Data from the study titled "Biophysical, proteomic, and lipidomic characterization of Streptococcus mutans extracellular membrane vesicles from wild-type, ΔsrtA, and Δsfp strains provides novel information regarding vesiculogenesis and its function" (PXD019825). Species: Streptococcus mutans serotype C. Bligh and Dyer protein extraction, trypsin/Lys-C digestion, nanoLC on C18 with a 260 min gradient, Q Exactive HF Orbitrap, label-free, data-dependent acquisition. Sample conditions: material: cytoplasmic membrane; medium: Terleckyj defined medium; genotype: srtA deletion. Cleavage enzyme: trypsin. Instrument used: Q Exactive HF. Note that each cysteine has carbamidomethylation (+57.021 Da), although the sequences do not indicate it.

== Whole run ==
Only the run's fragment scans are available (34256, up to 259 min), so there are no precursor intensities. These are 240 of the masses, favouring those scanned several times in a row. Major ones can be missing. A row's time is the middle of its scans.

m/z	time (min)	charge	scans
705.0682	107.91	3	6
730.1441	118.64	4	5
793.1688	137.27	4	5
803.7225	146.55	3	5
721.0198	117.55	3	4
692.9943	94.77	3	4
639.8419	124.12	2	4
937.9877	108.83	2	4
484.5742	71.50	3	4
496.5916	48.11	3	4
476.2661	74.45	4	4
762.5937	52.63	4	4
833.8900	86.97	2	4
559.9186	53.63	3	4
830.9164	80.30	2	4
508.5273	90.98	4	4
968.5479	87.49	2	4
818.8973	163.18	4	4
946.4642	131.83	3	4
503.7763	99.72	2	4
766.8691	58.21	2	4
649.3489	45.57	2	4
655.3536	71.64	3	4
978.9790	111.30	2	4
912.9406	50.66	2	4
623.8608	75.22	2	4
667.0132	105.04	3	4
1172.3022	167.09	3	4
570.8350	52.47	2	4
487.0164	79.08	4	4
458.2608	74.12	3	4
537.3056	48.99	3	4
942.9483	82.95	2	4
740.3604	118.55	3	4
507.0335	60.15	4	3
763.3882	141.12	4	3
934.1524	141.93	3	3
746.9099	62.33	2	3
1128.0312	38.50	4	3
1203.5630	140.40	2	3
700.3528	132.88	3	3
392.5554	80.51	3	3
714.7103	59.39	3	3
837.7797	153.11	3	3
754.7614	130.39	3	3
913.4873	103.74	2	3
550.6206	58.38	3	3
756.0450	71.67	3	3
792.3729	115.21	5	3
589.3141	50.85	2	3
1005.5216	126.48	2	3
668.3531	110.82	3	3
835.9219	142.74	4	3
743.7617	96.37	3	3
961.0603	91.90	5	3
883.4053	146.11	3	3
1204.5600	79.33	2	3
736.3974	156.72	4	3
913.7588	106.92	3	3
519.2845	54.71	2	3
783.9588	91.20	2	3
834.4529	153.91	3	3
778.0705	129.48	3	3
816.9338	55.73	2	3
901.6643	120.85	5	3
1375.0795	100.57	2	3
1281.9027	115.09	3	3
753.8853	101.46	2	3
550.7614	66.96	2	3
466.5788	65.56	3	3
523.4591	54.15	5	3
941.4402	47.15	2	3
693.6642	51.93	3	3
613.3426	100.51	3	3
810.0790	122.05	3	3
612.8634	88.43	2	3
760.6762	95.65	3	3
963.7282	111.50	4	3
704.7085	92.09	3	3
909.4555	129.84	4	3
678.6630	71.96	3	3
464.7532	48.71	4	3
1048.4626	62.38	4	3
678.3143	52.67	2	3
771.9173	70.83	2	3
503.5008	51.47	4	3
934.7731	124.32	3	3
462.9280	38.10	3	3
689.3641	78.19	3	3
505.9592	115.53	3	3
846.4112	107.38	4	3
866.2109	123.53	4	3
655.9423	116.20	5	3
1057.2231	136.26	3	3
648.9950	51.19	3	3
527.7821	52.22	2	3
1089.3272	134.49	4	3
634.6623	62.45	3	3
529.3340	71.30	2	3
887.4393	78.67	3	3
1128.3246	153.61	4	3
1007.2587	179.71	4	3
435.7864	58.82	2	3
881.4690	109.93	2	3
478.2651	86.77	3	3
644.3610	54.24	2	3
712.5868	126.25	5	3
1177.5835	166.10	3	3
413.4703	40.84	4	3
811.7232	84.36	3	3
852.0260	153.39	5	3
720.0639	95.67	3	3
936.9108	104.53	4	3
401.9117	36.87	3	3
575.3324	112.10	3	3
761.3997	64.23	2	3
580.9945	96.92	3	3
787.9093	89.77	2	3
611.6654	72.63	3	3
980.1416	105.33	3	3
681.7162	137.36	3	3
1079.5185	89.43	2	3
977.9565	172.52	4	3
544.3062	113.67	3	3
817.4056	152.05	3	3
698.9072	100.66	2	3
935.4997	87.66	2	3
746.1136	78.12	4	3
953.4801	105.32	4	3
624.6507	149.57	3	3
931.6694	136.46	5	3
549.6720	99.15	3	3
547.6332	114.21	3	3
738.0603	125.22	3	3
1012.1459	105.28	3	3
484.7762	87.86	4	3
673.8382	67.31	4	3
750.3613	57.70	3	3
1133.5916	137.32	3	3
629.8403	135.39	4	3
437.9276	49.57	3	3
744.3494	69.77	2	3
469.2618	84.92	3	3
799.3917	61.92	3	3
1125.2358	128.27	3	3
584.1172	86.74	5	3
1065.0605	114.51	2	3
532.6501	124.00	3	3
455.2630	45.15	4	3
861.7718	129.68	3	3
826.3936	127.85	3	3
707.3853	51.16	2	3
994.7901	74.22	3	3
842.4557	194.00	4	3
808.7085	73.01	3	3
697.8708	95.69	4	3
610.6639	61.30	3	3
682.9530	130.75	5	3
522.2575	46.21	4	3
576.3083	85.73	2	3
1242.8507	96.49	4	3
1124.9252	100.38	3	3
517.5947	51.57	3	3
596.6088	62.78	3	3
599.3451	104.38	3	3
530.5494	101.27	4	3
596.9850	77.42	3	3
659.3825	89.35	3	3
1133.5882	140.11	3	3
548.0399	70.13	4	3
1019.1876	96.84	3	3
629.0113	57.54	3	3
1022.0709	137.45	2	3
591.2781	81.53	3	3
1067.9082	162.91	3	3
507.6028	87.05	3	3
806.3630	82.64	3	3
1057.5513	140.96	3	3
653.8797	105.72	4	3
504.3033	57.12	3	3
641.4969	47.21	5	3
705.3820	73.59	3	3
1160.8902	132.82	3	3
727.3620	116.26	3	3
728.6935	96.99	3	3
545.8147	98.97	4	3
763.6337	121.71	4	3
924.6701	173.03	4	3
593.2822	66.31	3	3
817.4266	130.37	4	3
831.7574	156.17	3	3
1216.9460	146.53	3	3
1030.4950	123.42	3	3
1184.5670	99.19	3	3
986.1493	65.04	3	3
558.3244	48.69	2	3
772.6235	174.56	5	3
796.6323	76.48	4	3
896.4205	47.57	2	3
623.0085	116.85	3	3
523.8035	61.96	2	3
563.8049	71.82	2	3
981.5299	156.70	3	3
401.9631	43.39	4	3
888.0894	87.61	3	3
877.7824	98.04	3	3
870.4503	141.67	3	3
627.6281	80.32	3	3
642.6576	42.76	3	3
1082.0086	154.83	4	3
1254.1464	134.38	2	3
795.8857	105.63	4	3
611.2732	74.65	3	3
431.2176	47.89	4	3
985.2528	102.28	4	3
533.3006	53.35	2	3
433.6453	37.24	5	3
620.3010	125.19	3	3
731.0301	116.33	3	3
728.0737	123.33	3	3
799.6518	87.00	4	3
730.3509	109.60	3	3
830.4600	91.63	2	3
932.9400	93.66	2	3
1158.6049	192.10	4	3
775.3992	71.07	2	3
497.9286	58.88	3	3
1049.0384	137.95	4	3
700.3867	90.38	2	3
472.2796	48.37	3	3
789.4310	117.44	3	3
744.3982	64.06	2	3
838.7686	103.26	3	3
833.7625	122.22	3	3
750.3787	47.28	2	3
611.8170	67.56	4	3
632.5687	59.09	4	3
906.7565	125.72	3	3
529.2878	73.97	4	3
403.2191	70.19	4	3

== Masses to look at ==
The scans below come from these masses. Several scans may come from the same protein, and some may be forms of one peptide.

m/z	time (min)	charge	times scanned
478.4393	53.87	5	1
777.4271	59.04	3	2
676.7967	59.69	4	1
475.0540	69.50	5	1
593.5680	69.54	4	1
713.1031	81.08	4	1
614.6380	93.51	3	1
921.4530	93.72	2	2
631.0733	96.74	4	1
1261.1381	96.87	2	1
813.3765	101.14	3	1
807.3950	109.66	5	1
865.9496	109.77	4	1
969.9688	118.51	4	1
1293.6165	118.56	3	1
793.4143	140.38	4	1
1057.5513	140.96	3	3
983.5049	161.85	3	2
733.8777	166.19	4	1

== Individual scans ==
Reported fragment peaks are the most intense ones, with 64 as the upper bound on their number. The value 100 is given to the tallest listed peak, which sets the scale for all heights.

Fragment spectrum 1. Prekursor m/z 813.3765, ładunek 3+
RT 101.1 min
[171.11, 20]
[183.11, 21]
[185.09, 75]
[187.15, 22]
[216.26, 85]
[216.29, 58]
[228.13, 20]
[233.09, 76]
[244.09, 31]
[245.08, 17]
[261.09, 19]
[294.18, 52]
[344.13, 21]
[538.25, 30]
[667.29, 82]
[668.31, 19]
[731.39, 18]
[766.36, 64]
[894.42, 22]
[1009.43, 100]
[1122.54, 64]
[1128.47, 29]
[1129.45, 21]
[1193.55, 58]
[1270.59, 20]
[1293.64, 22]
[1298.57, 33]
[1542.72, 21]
Matched peaks: 171.11 = VA internal; 228.13 = LN internal; 233.09 = a(2)+; 244.09 = DQ internal; 245.08 = ED internal; 261.09 = b(2)+; 294.18 = y(2)+; 344.13 = b(3)-H2O+; 538.25 = y(4)+; 667.29 = y(5)+; 766.36 = y(6)+; 894.42 = y(7)+; 1009.43 = y(8)+; 1122.54 = y(9)+; 1128.47 = b(10)-H2O+; 1129.45 = b(10)-NH3+; 1193.55 = y(10)+; 1298.57 = b(12)-H2O+
Call: EMTLNDGHTFVALDQVEDEFK
Match confidence: high, 90%
From: Threonine--tRNA ligase (thrS, Q8DT12)

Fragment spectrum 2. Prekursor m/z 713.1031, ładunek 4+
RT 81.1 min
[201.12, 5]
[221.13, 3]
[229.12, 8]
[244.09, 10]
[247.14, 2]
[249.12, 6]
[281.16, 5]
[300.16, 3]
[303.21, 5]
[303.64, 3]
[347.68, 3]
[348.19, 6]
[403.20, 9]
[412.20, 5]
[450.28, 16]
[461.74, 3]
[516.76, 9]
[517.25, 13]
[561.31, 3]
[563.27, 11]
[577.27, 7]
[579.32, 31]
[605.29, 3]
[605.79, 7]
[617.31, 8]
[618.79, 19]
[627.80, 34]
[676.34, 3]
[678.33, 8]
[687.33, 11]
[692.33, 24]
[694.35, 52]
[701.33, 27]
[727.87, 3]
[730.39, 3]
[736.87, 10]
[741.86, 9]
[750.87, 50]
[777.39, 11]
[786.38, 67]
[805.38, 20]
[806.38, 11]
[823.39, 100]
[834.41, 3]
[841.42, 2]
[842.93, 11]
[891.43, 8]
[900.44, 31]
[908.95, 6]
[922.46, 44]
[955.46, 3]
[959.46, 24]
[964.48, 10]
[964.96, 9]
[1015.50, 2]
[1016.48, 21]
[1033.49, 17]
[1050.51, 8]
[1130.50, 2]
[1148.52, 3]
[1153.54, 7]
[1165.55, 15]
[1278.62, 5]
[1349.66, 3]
Matched peaks: 201.12 = LD-CO internal; 221.13 = TF-CO internal; 229.12 = LD internal; 244.09 = DQ internal; 247.14 = FV internal; 249.12 = TF internal; 281.16 = y(4)-H2O++; 300.16 = b(5)-H2O++; 303.21 = y(2)+; 347.68 = y(5)++; 403.20 = y(6)-H2O++; 412.20 = y(6)++; 450.28 = y(3)+; 461.74 = y(7)++; 516.76 = y(8)-H2O++; 517.25 = y(8)-NH3++; 561.31 = y(4)-H2O+; 577.27 = b(10)++; 579.32 = y(4)+; 617.31 = b(5)+; 618.79 = b(11)-H2O++; 627.80 = b(11)++; 676.34 = b(18)+++; 692.33 = b(12)-H2O++; 694.35 = y(5)+; 701.33 = b(12)++; 730.39 = b(6)+; 741.86 = b(13)-H2O++; 750.87 = b(13)++; 777.39 = b(14)-H2O++; 786.38 = b(14)++; 805.38 = y(6)-H2O+; 806.38 = y(6)-NH3+; 823.39 = y(6)+; 834.41 = b(15)-NH3++; 842.93 = b(15)++; 891.43 = b(16)-H2O++; 900.44 = b(16)++; 908.95 = y(15)-NH3++; 922.46 = y(7)+; 955.46 = b(17)-H2O++; 959.46 = b(8)+; 964.48 = b(17)++; 1016.48 = b(9)+; 1033.49 = y(8)-NH3+; 1050.51 = y(8)+; 1148.52 = y(9)-NH3+; 1153.54 = b(10)+; 1165.55 = y(9)+; 1278.62 = y(10)+; 1349.66 = y(11)+
Call: VREMTLNDGHTFVALDQVEDEFKR
Match confidence: very high, 99%
From: Threonine--tRNA ligase (thrS, Q8DT12)

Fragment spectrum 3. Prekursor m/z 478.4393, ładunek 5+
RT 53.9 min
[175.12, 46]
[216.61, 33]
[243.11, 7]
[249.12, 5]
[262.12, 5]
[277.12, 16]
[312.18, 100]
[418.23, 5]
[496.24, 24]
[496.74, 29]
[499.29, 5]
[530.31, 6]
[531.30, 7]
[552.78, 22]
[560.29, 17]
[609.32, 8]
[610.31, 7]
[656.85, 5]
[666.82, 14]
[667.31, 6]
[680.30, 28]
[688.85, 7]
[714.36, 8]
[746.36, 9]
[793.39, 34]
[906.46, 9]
Matched peaks: 175.12 = y(1)+; 249.12 = a(2)+; 277.12 = b(2)+; 312.18 = y(2)+; 499.29 = y(8)-CH4SO++; 531.30 = y(8)++; 688.85 = y(11)++; 714.36 = y(12)-CH4SO++; 746.36 = y(12)++
Call: FELTYIGADGEEHRPVM[Oxidation]IHR at M+2
Match confidence: high, 90%
From: Threonine--tRNA ligase (thrS, Q8DT12)

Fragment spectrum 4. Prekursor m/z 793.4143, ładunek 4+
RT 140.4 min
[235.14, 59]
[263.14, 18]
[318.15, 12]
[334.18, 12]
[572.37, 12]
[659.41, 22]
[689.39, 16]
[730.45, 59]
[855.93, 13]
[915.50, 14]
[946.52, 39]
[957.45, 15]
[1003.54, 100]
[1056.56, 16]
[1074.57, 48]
Matched peaks: 235.14 = a(2)+; 263.14 = b(2)+; 334.18 = b(3)+; 572.37 = y(5)+; 659.41 = y(6)+; 730.45 = y(7)+; 946.52 = y(9)+; 1003.54 = y(10)+; 1056.56 = y(11)-H2O+; 1074.57 = y(11)+
Call: VYATYTQEQVDKIVAAMALAGSEASLQLAK at M+1
Match confidence: high, 90%
From: Aldehyde-alcohol dehydrogenase (adhE, A0AAX1K2M4)

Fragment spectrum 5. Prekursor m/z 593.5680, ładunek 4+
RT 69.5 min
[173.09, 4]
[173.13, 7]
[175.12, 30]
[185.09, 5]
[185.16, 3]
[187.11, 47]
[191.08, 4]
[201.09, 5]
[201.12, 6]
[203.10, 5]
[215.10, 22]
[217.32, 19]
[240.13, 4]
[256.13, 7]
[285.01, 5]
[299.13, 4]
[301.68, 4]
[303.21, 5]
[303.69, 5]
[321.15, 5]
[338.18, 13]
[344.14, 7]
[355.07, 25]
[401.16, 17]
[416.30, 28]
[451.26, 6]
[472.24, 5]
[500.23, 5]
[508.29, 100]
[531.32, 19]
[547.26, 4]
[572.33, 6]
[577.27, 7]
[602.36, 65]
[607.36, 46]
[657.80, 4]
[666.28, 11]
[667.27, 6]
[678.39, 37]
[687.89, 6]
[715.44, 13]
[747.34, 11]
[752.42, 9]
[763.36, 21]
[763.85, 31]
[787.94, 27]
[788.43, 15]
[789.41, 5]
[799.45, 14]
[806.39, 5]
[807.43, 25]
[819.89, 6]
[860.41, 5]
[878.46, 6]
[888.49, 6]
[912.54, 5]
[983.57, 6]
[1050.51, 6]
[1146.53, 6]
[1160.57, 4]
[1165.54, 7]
Matched peaks: 175.12 = y(1)+; 299.13 = b(5)++; 301.68 = y(5)++; 303.21 = y(2)+; 416.30 = y(3)+; 531.32 = y(4)+; 602.36 = y(5)+; 666.28 = b(6)-H2O+; 667.27 = b(6)-NH3+; 687.89 = y(11)++; 752.42 = y(12)++; 763.85 = b(13)-NH3++; 787.94 = y(13)++; 819.89 = b(14)-H2O++
Call: QTHTESIAEFRENILADIKR
Match confidence: high, 90%
From: Threonine--tRNA ligase (thrS, Q8DT12)

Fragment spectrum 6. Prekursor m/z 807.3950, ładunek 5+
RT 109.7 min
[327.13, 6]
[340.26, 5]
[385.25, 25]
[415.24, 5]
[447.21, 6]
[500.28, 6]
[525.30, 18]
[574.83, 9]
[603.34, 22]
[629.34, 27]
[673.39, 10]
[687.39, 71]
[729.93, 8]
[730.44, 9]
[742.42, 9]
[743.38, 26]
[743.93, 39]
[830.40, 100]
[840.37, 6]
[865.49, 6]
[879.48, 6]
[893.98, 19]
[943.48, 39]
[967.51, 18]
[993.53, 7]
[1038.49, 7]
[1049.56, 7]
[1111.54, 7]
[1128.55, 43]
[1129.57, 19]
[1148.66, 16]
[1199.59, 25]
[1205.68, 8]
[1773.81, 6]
Matched peaks: 327.13 = YY internal; 385.25 = y(3)+; 500.28 = y(4)+; 525.30 = b(9)++; 574.83 = b(10)++; 603.34 = b(11)++; 629.34 = b(5)+; 687.39 = b(13)++; 742.42 = b(6)+; 743.38 = y(6)+; 743.93 = b(14)++; 830.40 = y(7)+; 879.48 = b(7)+; 893.98 = b(17)++; 943.48 = y(8)+; 967.51 = b(18)++; 1111.54 = y(10)-NH3+; 1128.55 = y(10)+; 1148.66 = b(10)+; 1199.59 = y(11)+; 1205.68 = b(11)+; 1773.81 = y(16)+
Call: RLFPDIHLGVGPAIQDGFYYDTDNEAGQISNEDLPR
Match confidence: very high, 99%
From: Threonine--tRNA ligase (thrS, Q8DT12)

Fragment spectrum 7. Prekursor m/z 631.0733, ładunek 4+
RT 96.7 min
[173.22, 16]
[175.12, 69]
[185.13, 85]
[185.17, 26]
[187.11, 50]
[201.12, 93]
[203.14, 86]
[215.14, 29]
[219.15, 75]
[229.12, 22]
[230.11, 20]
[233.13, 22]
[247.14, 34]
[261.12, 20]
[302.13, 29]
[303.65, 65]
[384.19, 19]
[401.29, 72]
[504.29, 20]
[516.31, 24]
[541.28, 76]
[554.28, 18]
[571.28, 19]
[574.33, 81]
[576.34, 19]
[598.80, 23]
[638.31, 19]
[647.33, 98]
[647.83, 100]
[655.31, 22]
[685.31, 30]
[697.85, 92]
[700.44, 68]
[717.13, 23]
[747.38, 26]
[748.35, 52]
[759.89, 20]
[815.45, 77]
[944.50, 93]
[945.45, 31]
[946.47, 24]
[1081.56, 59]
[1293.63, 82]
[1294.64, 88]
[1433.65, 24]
Matched peaks: 175.12 = y(1)+; 185.13 = b(2)+; 201.12 = SI internal; 215.14 = IT internal; 229.12 = LD internal; 230.11 = TQ internal; 401.29 = y(3)+; 516.31 = y(4)+; 541.28 = y(9)++; 598.80 = y(10)++; 638.31 = y(11)-H2O++; 647.33 = y(11)++; 647.83 = y(11)++ isotope; 655.31 = b(7)-H2O+; 697.85 = y(12)++; 700.44 = y(6)+; 747.38 = y(13)++; 815.45 = y(7)+; 944.50 = y(8)+; 1081.56 = y(9)+; 1293.63 = y(11)+; 1294.64 = y(11)+ isotope
Call: AITQDGSIEIVTPDHEDALDILR
Match confidence: very high, 99%
From: Threonine--tRNA ligase (thrS, Q8DT12)

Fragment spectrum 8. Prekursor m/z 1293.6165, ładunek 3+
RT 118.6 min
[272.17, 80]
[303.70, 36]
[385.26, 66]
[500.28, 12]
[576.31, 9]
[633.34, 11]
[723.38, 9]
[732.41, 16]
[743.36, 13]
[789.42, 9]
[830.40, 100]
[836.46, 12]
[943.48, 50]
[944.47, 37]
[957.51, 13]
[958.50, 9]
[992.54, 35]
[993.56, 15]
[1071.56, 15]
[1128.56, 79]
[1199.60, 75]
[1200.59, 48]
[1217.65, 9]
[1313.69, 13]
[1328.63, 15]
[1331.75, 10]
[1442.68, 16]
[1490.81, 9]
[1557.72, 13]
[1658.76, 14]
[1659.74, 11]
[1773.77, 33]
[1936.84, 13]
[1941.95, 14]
Matched peaks: 272.17 = y(2)+; 385.26 = y(3)+; 500.28 = y(4)+; 576.31 = PDIHL internal; 723.38 = b(6)+; 743.36 = y(6)+; 830.40 = y(7)+; 836.46 = b(7)+; 943.48 = y(8)+; 992.54 = b(9)+; 1071.56 = y(9)+; 1128.56 = y(10)+; 1199.60 = y(11)+; 1217.65 = b(12)+; 1328.63 = y(12)+; 1442.68 = y(13)+; 1557.72 = y(14)+; 1658.76 = y(15)+; 1773.77 = y(16)+; 1936.84 = y(17)+
Call: LFPDIHLGVGPAIQDGFYYDTDNEAGQISNEDLPR at M+2
Match confidence: high, 90%
Competing matches: LFPDIHLGVGPAIQ[Deamidated]DGFYYDTDNEAGQISNEDLPR at M+1, very low, 10%
From: Threonine--tRNA ligase (thrS, Q8DT12)

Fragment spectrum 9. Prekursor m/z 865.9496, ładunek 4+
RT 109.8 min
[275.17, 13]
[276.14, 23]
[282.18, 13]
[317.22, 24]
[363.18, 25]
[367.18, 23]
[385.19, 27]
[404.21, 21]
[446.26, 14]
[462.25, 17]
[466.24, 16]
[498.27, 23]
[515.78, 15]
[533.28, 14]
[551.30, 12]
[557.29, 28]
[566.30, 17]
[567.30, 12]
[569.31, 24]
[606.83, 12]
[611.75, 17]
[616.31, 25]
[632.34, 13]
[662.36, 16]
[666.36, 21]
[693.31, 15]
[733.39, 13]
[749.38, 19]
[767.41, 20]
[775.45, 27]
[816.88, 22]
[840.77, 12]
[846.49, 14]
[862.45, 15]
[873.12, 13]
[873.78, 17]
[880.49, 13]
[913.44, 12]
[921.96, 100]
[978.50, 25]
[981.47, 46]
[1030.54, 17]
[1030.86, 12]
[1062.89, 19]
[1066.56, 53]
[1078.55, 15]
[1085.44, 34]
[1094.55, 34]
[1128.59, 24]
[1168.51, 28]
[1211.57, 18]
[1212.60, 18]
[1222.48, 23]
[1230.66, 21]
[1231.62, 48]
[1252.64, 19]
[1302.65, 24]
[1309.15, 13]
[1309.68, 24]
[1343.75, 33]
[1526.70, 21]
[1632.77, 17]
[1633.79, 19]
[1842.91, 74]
Matched peaks: 276.14 = b(3)+; 282.18 = LAP internal; 317.22 = y(3)+; 363.18 = PHQ internal; 367.18 = PTW-H2O internal; 385.19 = PTW internal; 446.26 = y(4)+; 462.25 = PHQV internal; 466.24 = HQVT internal; 498.27 = PTWL internal; 569.31 = PTWLA internal; 616.31 = y(10)++; 632.34 = y(5)+; 662.36 = PHQVTV internal; 666.36 = PTWLAP internal; 816.88 = y(14)++; 840.77 = y(22)+++; 873.12 = y(23)+++; 913.44 = y(16)-NH3++; 921.96 = y(16)++; 978.50 = y(17)++; 981.47 = y(8)+; 1078.55 = b(10)+; 1094.55 = y(9)+; 1231.62 = y(10)+; 1302.65 = y(11)+; 1632.77 = y(14)+; 1842.91 = y(16)+
Call: GAFPTWLAPHQVTVIPISNEAHIDYAWEVAK
Match confidence: high, 90%
From: Threonine--tRNA ligase (thrS, Q8DT12)

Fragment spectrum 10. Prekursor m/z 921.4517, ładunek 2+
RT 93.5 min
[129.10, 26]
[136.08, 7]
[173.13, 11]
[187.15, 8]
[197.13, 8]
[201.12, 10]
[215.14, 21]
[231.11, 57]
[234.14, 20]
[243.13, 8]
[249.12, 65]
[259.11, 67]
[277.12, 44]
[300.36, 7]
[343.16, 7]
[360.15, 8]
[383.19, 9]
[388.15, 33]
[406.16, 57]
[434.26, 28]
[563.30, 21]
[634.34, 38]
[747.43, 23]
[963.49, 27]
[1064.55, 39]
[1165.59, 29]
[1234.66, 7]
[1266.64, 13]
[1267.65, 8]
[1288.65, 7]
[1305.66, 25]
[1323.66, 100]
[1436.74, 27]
Matched peaks: 129.10 = y(1)-H2O+; 173.13 = SI-CO internal; 201.12 = SI internal; 215.14 = EI-CO internal; 234.14 = y(2)+; 243.13 = EI internal; 249.12 = a(2)+; 259.11 = b(2)-H2O+; 277.12 = b(2)+; 388.15 = b(3)-H2O+; 406.16 = b(3)+; 434.26 = y(4)+; 563.30 = y(5)+; 634.34 = y(6)+; 747.43 = y(7)+; 963.49 = y(9)+; 1064.55 = y(10)+; 1165.59 = y(11)+; 1266.64 = y(12)+; 1305.66 = y(13)-H2O+; 1323.66 = y(13)+; 1436.74 = y(14)+
Call: EFEIGTTTSEIAESISK
Match confidence: very high, 99%
From: Threonine--tRNA ligase (thrS, Q8DT12)

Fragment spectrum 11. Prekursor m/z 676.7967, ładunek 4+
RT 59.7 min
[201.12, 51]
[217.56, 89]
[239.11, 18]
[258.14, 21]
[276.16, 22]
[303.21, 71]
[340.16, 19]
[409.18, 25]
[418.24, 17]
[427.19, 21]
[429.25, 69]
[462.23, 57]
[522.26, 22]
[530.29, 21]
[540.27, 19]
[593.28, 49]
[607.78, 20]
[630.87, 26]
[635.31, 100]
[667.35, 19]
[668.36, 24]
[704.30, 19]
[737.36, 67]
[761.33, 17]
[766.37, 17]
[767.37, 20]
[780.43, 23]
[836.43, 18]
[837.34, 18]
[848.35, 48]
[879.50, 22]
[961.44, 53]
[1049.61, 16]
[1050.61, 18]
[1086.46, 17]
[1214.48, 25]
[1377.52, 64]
Matched peaks: 201.12 = b(2)+; 258.14 = y(2)-H2O+; 276.16 = y(2)+; 462.23 = y(3)+; 593.28 = y(4)+; 635.31 = b(5)+; 704.30 = y(5)-H2O+; 837.34 = y(6)+; 961.44 = b(8)+; 1214.48 = y(9)+; 1377.52 = y(10)+
Call: LSYRDPNDTHKYFDDDEMWEK
Match confidence: high, 90%
From: Threonine--tRNA ligase (thrS, Q8DT12)
Another precursor seems to contribute: TTHSIPEPLGIVIHTPQGK, charge 3, m/z 675.71; its peaks: 340.16 = b(3)+; 427.19 = b(4)+; 429.25 = y(4)+; 530.29 = y(5)+; 766.37 = b(7)+; 780.43 = y(7)+; 1049.61 = y(10)+

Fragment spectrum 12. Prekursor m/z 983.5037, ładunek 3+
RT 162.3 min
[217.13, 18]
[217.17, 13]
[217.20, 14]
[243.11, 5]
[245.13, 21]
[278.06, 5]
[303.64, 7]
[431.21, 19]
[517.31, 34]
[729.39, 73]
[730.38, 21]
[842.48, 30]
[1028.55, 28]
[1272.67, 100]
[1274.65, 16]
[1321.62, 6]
Matched peaks: 217.13 = PF-CO internal; 243.11 = GQG internal; 245.13 = PF internal; 431.21 = PFW internal; 517.31 = y(5)+; 729.39 = y(7)+; 842.48 = y(8)+; 1028.55 = y(9)+; 1272.67 = y(11)+; 1321.62 = b(11)+
Call: ELDLFM[Oxidation]ISQEVGQGLPFWLPDGATIR
Match confidence: low, 60%
From: Threonine--tRNA ligase (thrS, Q8DT12), if the peptide is right

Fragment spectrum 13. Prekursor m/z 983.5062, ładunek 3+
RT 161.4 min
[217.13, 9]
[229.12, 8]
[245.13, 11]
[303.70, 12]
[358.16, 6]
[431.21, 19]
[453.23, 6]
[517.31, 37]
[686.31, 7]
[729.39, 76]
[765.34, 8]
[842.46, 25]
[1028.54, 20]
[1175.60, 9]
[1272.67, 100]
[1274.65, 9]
Matched peaks: 217.13 = PF-CO internal; 229.12 = LD internal; 245.13 = PF internal; 358.16 = b(3)+; 453.23 = b(4)-H2O+; 517.31 = y(5)+; 729.39 = y(7)+; 765.34 = b(6)+; 842.46 = y(8)+; 1028.54 = y(9)+; 1175.60 = y(10)+; 1272.67 = y(11)+
Call: ELDLFM[Oxidation]ISQEVGQGLPFWLPDGATIR
Match confidence: high, 90%
From: Threonine--tRNA ligase (thrS, Q8DT12)

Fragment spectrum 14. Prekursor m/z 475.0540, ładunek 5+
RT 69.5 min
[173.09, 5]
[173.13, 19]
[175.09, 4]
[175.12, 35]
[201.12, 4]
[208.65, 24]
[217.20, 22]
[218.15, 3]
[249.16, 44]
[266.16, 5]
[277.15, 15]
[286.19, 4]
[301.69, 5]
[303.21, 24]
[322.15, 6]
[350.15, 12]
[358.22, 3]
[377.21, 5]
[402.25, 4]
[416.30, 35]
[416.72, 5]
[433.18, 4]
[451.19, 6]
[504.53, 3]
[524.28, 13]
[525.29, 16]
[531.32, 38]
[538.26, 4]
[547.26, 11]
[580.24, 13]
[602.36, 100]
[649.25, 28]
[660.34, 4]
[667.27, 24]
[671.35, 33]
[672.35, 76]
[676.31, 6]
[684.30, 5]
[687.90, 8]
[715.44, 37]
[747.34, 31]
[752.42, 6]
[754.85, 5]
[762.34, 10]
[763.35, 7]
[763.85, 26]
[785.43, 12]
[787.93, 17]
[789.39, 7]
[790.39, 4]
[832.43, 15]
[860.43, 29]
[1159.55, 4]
Same neutral mass as scan 5, at another charge and at about the same time. The peaks in common include scan 5's y(2)+, y(3)+, y(4)+, y(5)+, y(5)++, y(11)++, y(12)++ and y(13)++.
Matched peaks: 173.13 = SI-CO internal; 175.09 = b(3)-H2O++; 175.12 = y(1)+; 201.12 = SI internal; 208.65 = y(3)++; 266.16 = y(4)++; 286.19 = y(2)-NH3+; 301.69 = y(5)++; 303.21 = y(2)+; 350.15 = b(3)-NH3+; 358.22 = y(6)++; 416.30 = y(3)+; 451.19 = b(4)-NH3+; 531.32 = y(4)+; 547.26 = FREN internal; 580.24 = b(5)-NH3+; 602.36 = y(5)+; 667.27 = b(6)-NH3+; 684.30 = b(6)+; 687.90 = y(11)++; 715.44 = y(6)+; 752.42 = y(12)++; 763.35 = b(13)-H2O++; 763.85 = b(13)-NH3++; 787.93 = y(13)++
Call: QTHTESIAEFRENILADIKR
Match confidence: very high, 99%
From: Threonine--tRNA ligase (thrS, Q8DT12)

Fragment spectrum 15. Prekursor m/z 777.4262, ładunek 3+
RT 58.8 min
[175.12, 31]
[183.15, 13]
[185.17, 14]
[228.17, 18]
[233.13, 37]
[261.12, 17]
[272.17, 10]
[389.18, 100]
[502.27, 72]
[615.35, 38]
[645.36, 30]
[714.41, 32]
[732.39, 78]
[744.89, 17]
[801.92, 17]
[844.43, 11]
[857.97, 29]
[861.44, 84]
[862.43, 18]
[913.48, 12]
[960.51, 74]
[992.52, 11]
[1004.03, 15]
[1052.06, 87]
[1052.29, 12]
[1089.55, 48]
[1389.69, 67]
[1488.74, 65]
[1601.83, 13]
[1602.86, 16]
Matched peaks: 175.12 = y(1)+; 228.17 = b(2)+; 233.13 = PY-CO internal; 261.12 = PY internal; 389.18 = PYQ internal; 502.27 = PYQL internal; 615.35 = PYQLI internal; 645.36 = y(6)+; 732.39 = y(7)+; 744.89 = y(14)++; 844.43 = y(8)-NH3+; 857.97 = y(16)++; 861.44 = y(8)+; 913.48 = b(17)-H2O++; 960.51 = y(9)+; 1052.06 = y(19)++; 1089.55 = y(10)+; 1389.69 = y(13)+; 1488.74 = y(14)+; 1601.83 = y(15)+
Call: KVPYQLIVGDKEVESGTVNVR
Match confidence: very high, 99%
From: a variant or close relative of Threonine--tRNA ligase (thrS, Q8DT12)

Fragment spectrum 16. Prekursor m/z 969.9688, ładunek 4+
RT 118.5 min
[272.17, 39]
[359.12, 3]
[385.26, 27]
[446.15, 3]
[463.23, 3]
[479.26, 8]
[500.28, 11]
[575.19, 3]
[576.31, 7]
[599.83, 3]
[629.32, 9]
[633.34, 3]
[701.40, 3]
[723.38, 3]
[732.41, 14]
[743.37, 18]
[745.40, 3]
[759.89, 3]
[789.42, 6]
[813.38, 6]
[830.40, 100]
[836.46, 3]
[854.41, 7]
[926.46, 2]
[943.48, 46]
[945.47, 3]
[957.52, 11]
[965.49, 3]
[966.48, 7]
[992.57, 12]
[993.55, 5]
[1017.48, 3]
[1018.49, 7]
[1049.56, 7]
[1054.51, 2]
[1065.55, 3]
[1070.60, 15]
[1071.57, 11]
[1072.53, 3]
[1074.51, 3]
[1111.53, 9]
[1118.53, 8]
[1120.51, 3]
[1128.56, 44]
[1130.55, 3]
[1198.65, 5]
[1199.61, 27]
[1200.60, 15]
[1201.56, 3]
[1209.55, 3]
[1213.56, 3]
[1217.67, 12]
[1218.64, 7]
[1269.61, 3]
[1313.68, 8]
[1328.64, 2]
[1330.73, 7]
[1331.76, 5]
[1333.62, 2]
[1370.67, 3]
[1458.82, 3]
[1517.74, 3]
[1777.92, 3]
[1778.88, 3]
Against scan 6, this peptide measures about 156.09 Da lighter. The peaks in common include scan 6's y(3)+, y(4)+, y(6)+, y(7)+, y(8)+, y(10)+ and y(11)+. Shifted by that mass: scan 6's b(7)+ to 723.38 (b(6)+ here).
Matched peaks: 272.17 = y(2)+; 359.12 = DNE internal; 385.26 = y(3)+; 446.15 = DTDN internal; 463.23 = PDIH internal; 479.26 = DIHL internal; 500.28 = y(4)+; 576.31 = PDIHL internal; 629.32 = y(5)+; 633.34 = PDIHLG internal; 723.38 = b(6)+; 743.37 = y(6)+; 813.38 = y(7)-NH3+; 830.40 = y(7)+; 836.46 = b(7)+; 926.46 = y(8)-NH3+; 943.48 = y(8)+; 1054.51 = y(9)-NH3+; 1111.53 = y(10)-NH3+; 1128.56 = y(10)+; 1199.61 = y(11)+; 1217.67 = b(12)+; 1328.64 = y(12)+; 1458.82 = b(14)+; 1777.92 = b(17)+
Call: LFPDIHLGVGPAIQDGFYYDTDNEAGQISNEDLPR
Match confidence: very high, 99%
From: Threonine--tRNA ligase (thrS, Q8DT12)

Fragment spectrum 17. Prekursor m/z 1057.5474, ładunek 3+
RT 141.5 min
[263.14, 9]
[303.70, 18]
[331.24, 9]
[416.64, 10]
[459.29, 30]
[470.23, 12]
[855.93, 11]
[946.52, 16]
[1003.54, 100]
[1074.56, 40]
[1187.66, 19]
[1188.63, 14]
Matched peaks: 946.52 = b(8)+; 1003.54 = b(9)+; 1074.56 = b(10)+
Call: MIKITFPDGAVREFEIGTTTSEIAESISK
Match confidence: low, 60%
Competing matches: VYATYTQEQVDKIVAAMALAGSEASLQLAK at M+1, very low, 15%
From: Threonine--tRNA ligase (thrS, Q8DT12), if the peptide is right

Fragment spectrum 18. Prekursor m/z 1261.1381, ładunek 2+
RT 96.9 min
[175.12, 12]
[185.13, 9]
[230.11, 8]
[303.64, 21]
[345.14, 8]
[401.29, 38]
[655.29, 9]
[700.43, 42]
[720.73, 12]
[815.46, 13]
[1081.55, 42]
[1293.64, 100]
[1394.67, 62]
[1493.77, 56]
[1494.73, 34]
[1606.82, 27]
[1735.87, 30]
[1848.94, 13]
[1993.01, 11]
The same neutral mass as scan 7, at another charge and at about the same time. Shared peaks include that scan's b(2)+, y(1)+, y(3)+, y(6)+, y(7)+, y(9)+ and y(11)+.
Matched peaks: 175.12 = y(1)+; 185.13 = b(2)+; 230.11 = TQ internal; 401.29 = y(3)+; 655.29 = b(7)-H2O+; 700.43 = y(6)+; 815.46 = y(7)+; 1081.55 = y(9)+; 1293.64 = y(11)+; 1394.67 = y(12)+; 1493.77 = y(13)+; 1606.82 = y(14)+; 1735.87 = y(15)+; 1848.94 = y(16)+; 1993.01 = y(18)+
Call: AITQDGSIEIVTPDHEDALDILR
Match confidence: very high, 99%
From: Threonine--tRNA ligase (thrS, Q8DT12)

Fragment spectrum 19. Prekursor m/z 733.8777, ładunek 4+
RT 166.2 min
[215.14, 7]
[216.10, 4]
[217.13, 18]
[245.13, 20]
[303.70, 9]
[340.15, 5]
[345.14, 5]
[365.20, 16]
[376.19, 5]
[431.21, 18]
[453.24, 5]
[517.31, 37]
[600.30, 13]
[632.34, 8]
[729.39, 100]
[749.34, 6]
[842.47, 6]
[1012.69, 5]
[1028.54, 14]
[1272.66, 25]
Relative to scan 13, this peptide measures about 16.02 Da lighter. The peaks in common include that scan's y(5)+, y(7)+, y(8)+, y(9)+ and y(11)+.
Matched peaks: 215.14 = a(2)+; 216.10 = SQ internal; 217.13 = MI-CO internal; 245.13 = MI internal; 340.15 = b(3)-H2O+; 345.14 = SQE internal; 365.20 = y(7)++; 376.19 = DLF internal; 431.21 = PFW internal; 453.24 = b(4)-H2O+; 517.31 = y(5)+; 600.30 = b(5)-H2O+; 632.34 = y(6)+; 729.39 = y(7)+; 749.34 = b(6)+; 842.47 = y(8)+; 1028.54 = y(9)+; 1272.66 = y(11)+
Call: ELDLFMISQEVGQGLPFWLPDGATIR
Match confidence: high, 90%
From: Threonine--tRNA ligase (thrS, Q8DT12)

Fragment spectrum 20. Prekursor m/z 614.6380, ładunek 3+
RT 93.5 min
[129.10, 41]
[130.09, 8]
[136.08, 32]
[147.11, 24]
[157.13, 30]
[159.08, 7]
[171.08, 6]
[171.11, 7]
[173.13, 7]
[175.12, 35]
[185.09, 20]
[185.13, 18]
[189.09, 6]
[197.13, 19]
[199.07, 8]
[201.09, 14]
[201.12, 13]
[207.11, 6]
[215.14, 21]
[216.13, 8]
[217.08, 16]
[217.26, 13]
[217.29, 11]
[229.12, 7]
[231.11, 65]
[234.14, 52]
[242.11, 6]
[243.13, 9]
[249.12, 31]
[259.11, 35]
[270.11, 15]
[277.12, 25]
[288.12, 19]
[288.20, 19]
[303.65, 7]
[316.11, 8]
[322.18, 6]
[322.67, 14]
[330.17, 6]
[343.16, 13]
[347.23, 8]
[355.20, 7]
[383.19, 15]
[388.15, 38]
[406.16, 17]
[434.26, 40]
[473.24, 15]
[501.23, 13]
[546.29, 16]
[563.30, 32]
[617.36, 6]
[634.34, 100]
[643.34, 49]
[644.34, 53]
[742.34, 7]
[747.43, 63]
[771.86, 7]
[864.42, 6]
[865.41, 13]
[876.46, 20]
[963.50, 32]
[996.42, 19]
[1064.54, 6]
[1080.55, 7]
The same neutral mass as scan 10, in a different charge state and at about the same time. Shared peaks include scan 10's b(3)+, y(2)+, y(4)+, y(5)+, y(6)+, y(7)+, y(9)+ and y(10)+.
Matched peaks: 129.10 = y(1)-H2O+; 130.09 = y(1)-NH3+; 147.11 = y(1)+; 157.13 = IA-CO internal; 159.08 = GT internal; 171.08 = TS-H2O internal; 171.11 = IG internal; 173.13 = SI-CO internal; 185.13 = IA internal; 189.09 = TS internal; 199.07 = SE-H2O internal; 201.09 = AE internal; 201.12 = SI internal; 215.14 = EI-CO internal; 216.13 = y(2)-H2O+; 217.08 = SE internal; 234.14 = y(2)+; 243.13 = EI internal; 249.12 = a(2)+; 259.11 = b(2)-H2O+; 270.11 = AES-H2O internal; 277.12 = b(2)+; 288.12 = AES internal; 330.17 = SEI internal; 347.23 = y(3)+; 388.15 = b(3)-H2O+; 406.16 = b(3)+; 434.26 = y(4)+; 501.23 = b(4)-H2O+; 563.30 = y(5)+; 634.34 = y(6)+; 747.43 = y(7)+; 876.46 = y(8)+; 963.50 = y(9)+; 1064.54 = y(10)+
Call: EFEIGTTTSEIAESISK
Match confidence: very high, 99%
From: Threonine--tRNA ligase (thrS, Q8DT12)

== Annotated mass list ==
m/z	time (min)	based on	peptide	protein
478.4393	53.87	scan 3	FELTYIGADGEEHRPVM[Oxidation]IHR at M+2	thrS
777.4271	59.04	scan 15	KVPYQLIVGDKEVESGTVNVR	a variant or close relative of thrS
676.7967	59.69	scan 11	LSYRDPNDTHKYFDDDEMWEK	thrS
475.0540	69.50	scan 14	QTHTESIAEFRENILADIKR	thrS
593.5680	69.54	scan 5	QTHTESIAEFRENILADIKR	thrS
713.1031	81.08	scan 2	VREMTLNDGHTFVALDQVEDEFKR	thrS
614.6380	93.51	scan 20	EFEIGTTTSEIAESISK	thrS
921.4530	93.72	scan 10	EFEIGTTTSEIAESISK	thrS
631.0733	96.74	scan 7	AITQDGSIEIVTPDHEDALDILR	thrS
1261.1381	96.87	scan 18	AITQDGSIEIVTPDHEDALDILR	thrS
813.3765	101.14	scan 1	EMTLNDGHTFVALDQVEDEFK	thrS
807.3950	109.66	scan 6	RLFPDIHLGVGPAIQDGFYYDTDNEAGQISNEDLPR	thrS
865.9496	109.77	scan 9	GAFPTWLAPHQVTVIPISNEAHIDYAWEVAK	thrS
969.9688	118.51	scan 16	LFPDIHLGVGPAIQDGFYYDTDNEAGQISNEDLPR	thrS
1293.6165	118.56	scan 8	LFPDIHLGVGPAIQDGFYYDTDNEAGQISNEDLPR at M+2	thrS
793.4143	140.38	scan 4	VYATYTQEQVDKIVAAMALAGSEASLQLAK at M+1	adhE
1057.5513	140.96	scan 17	MIKITFPDGAVREFEIGTTTSEIAESISK (uncertain)	thrS, if the peptide is right
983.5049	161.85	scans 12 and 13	ELDLFM[Oxidation]ISQEVGQGLPFWLPDGATIR	thrS
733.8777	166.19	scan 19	ELDLFMISQEVGQGLPFWLPDGATIR	thrS

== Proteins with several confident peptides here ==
- Scans 1, 2, 3, 5, 6, 7, 8, 9, 10, 11, 13, 14, 15, 16, 18, 19 and 20: 12 peptides of Threonine--tRNA ligase (thrS, Q8DT12) or of its close relatives. Scans 12 and 17 may belong here too.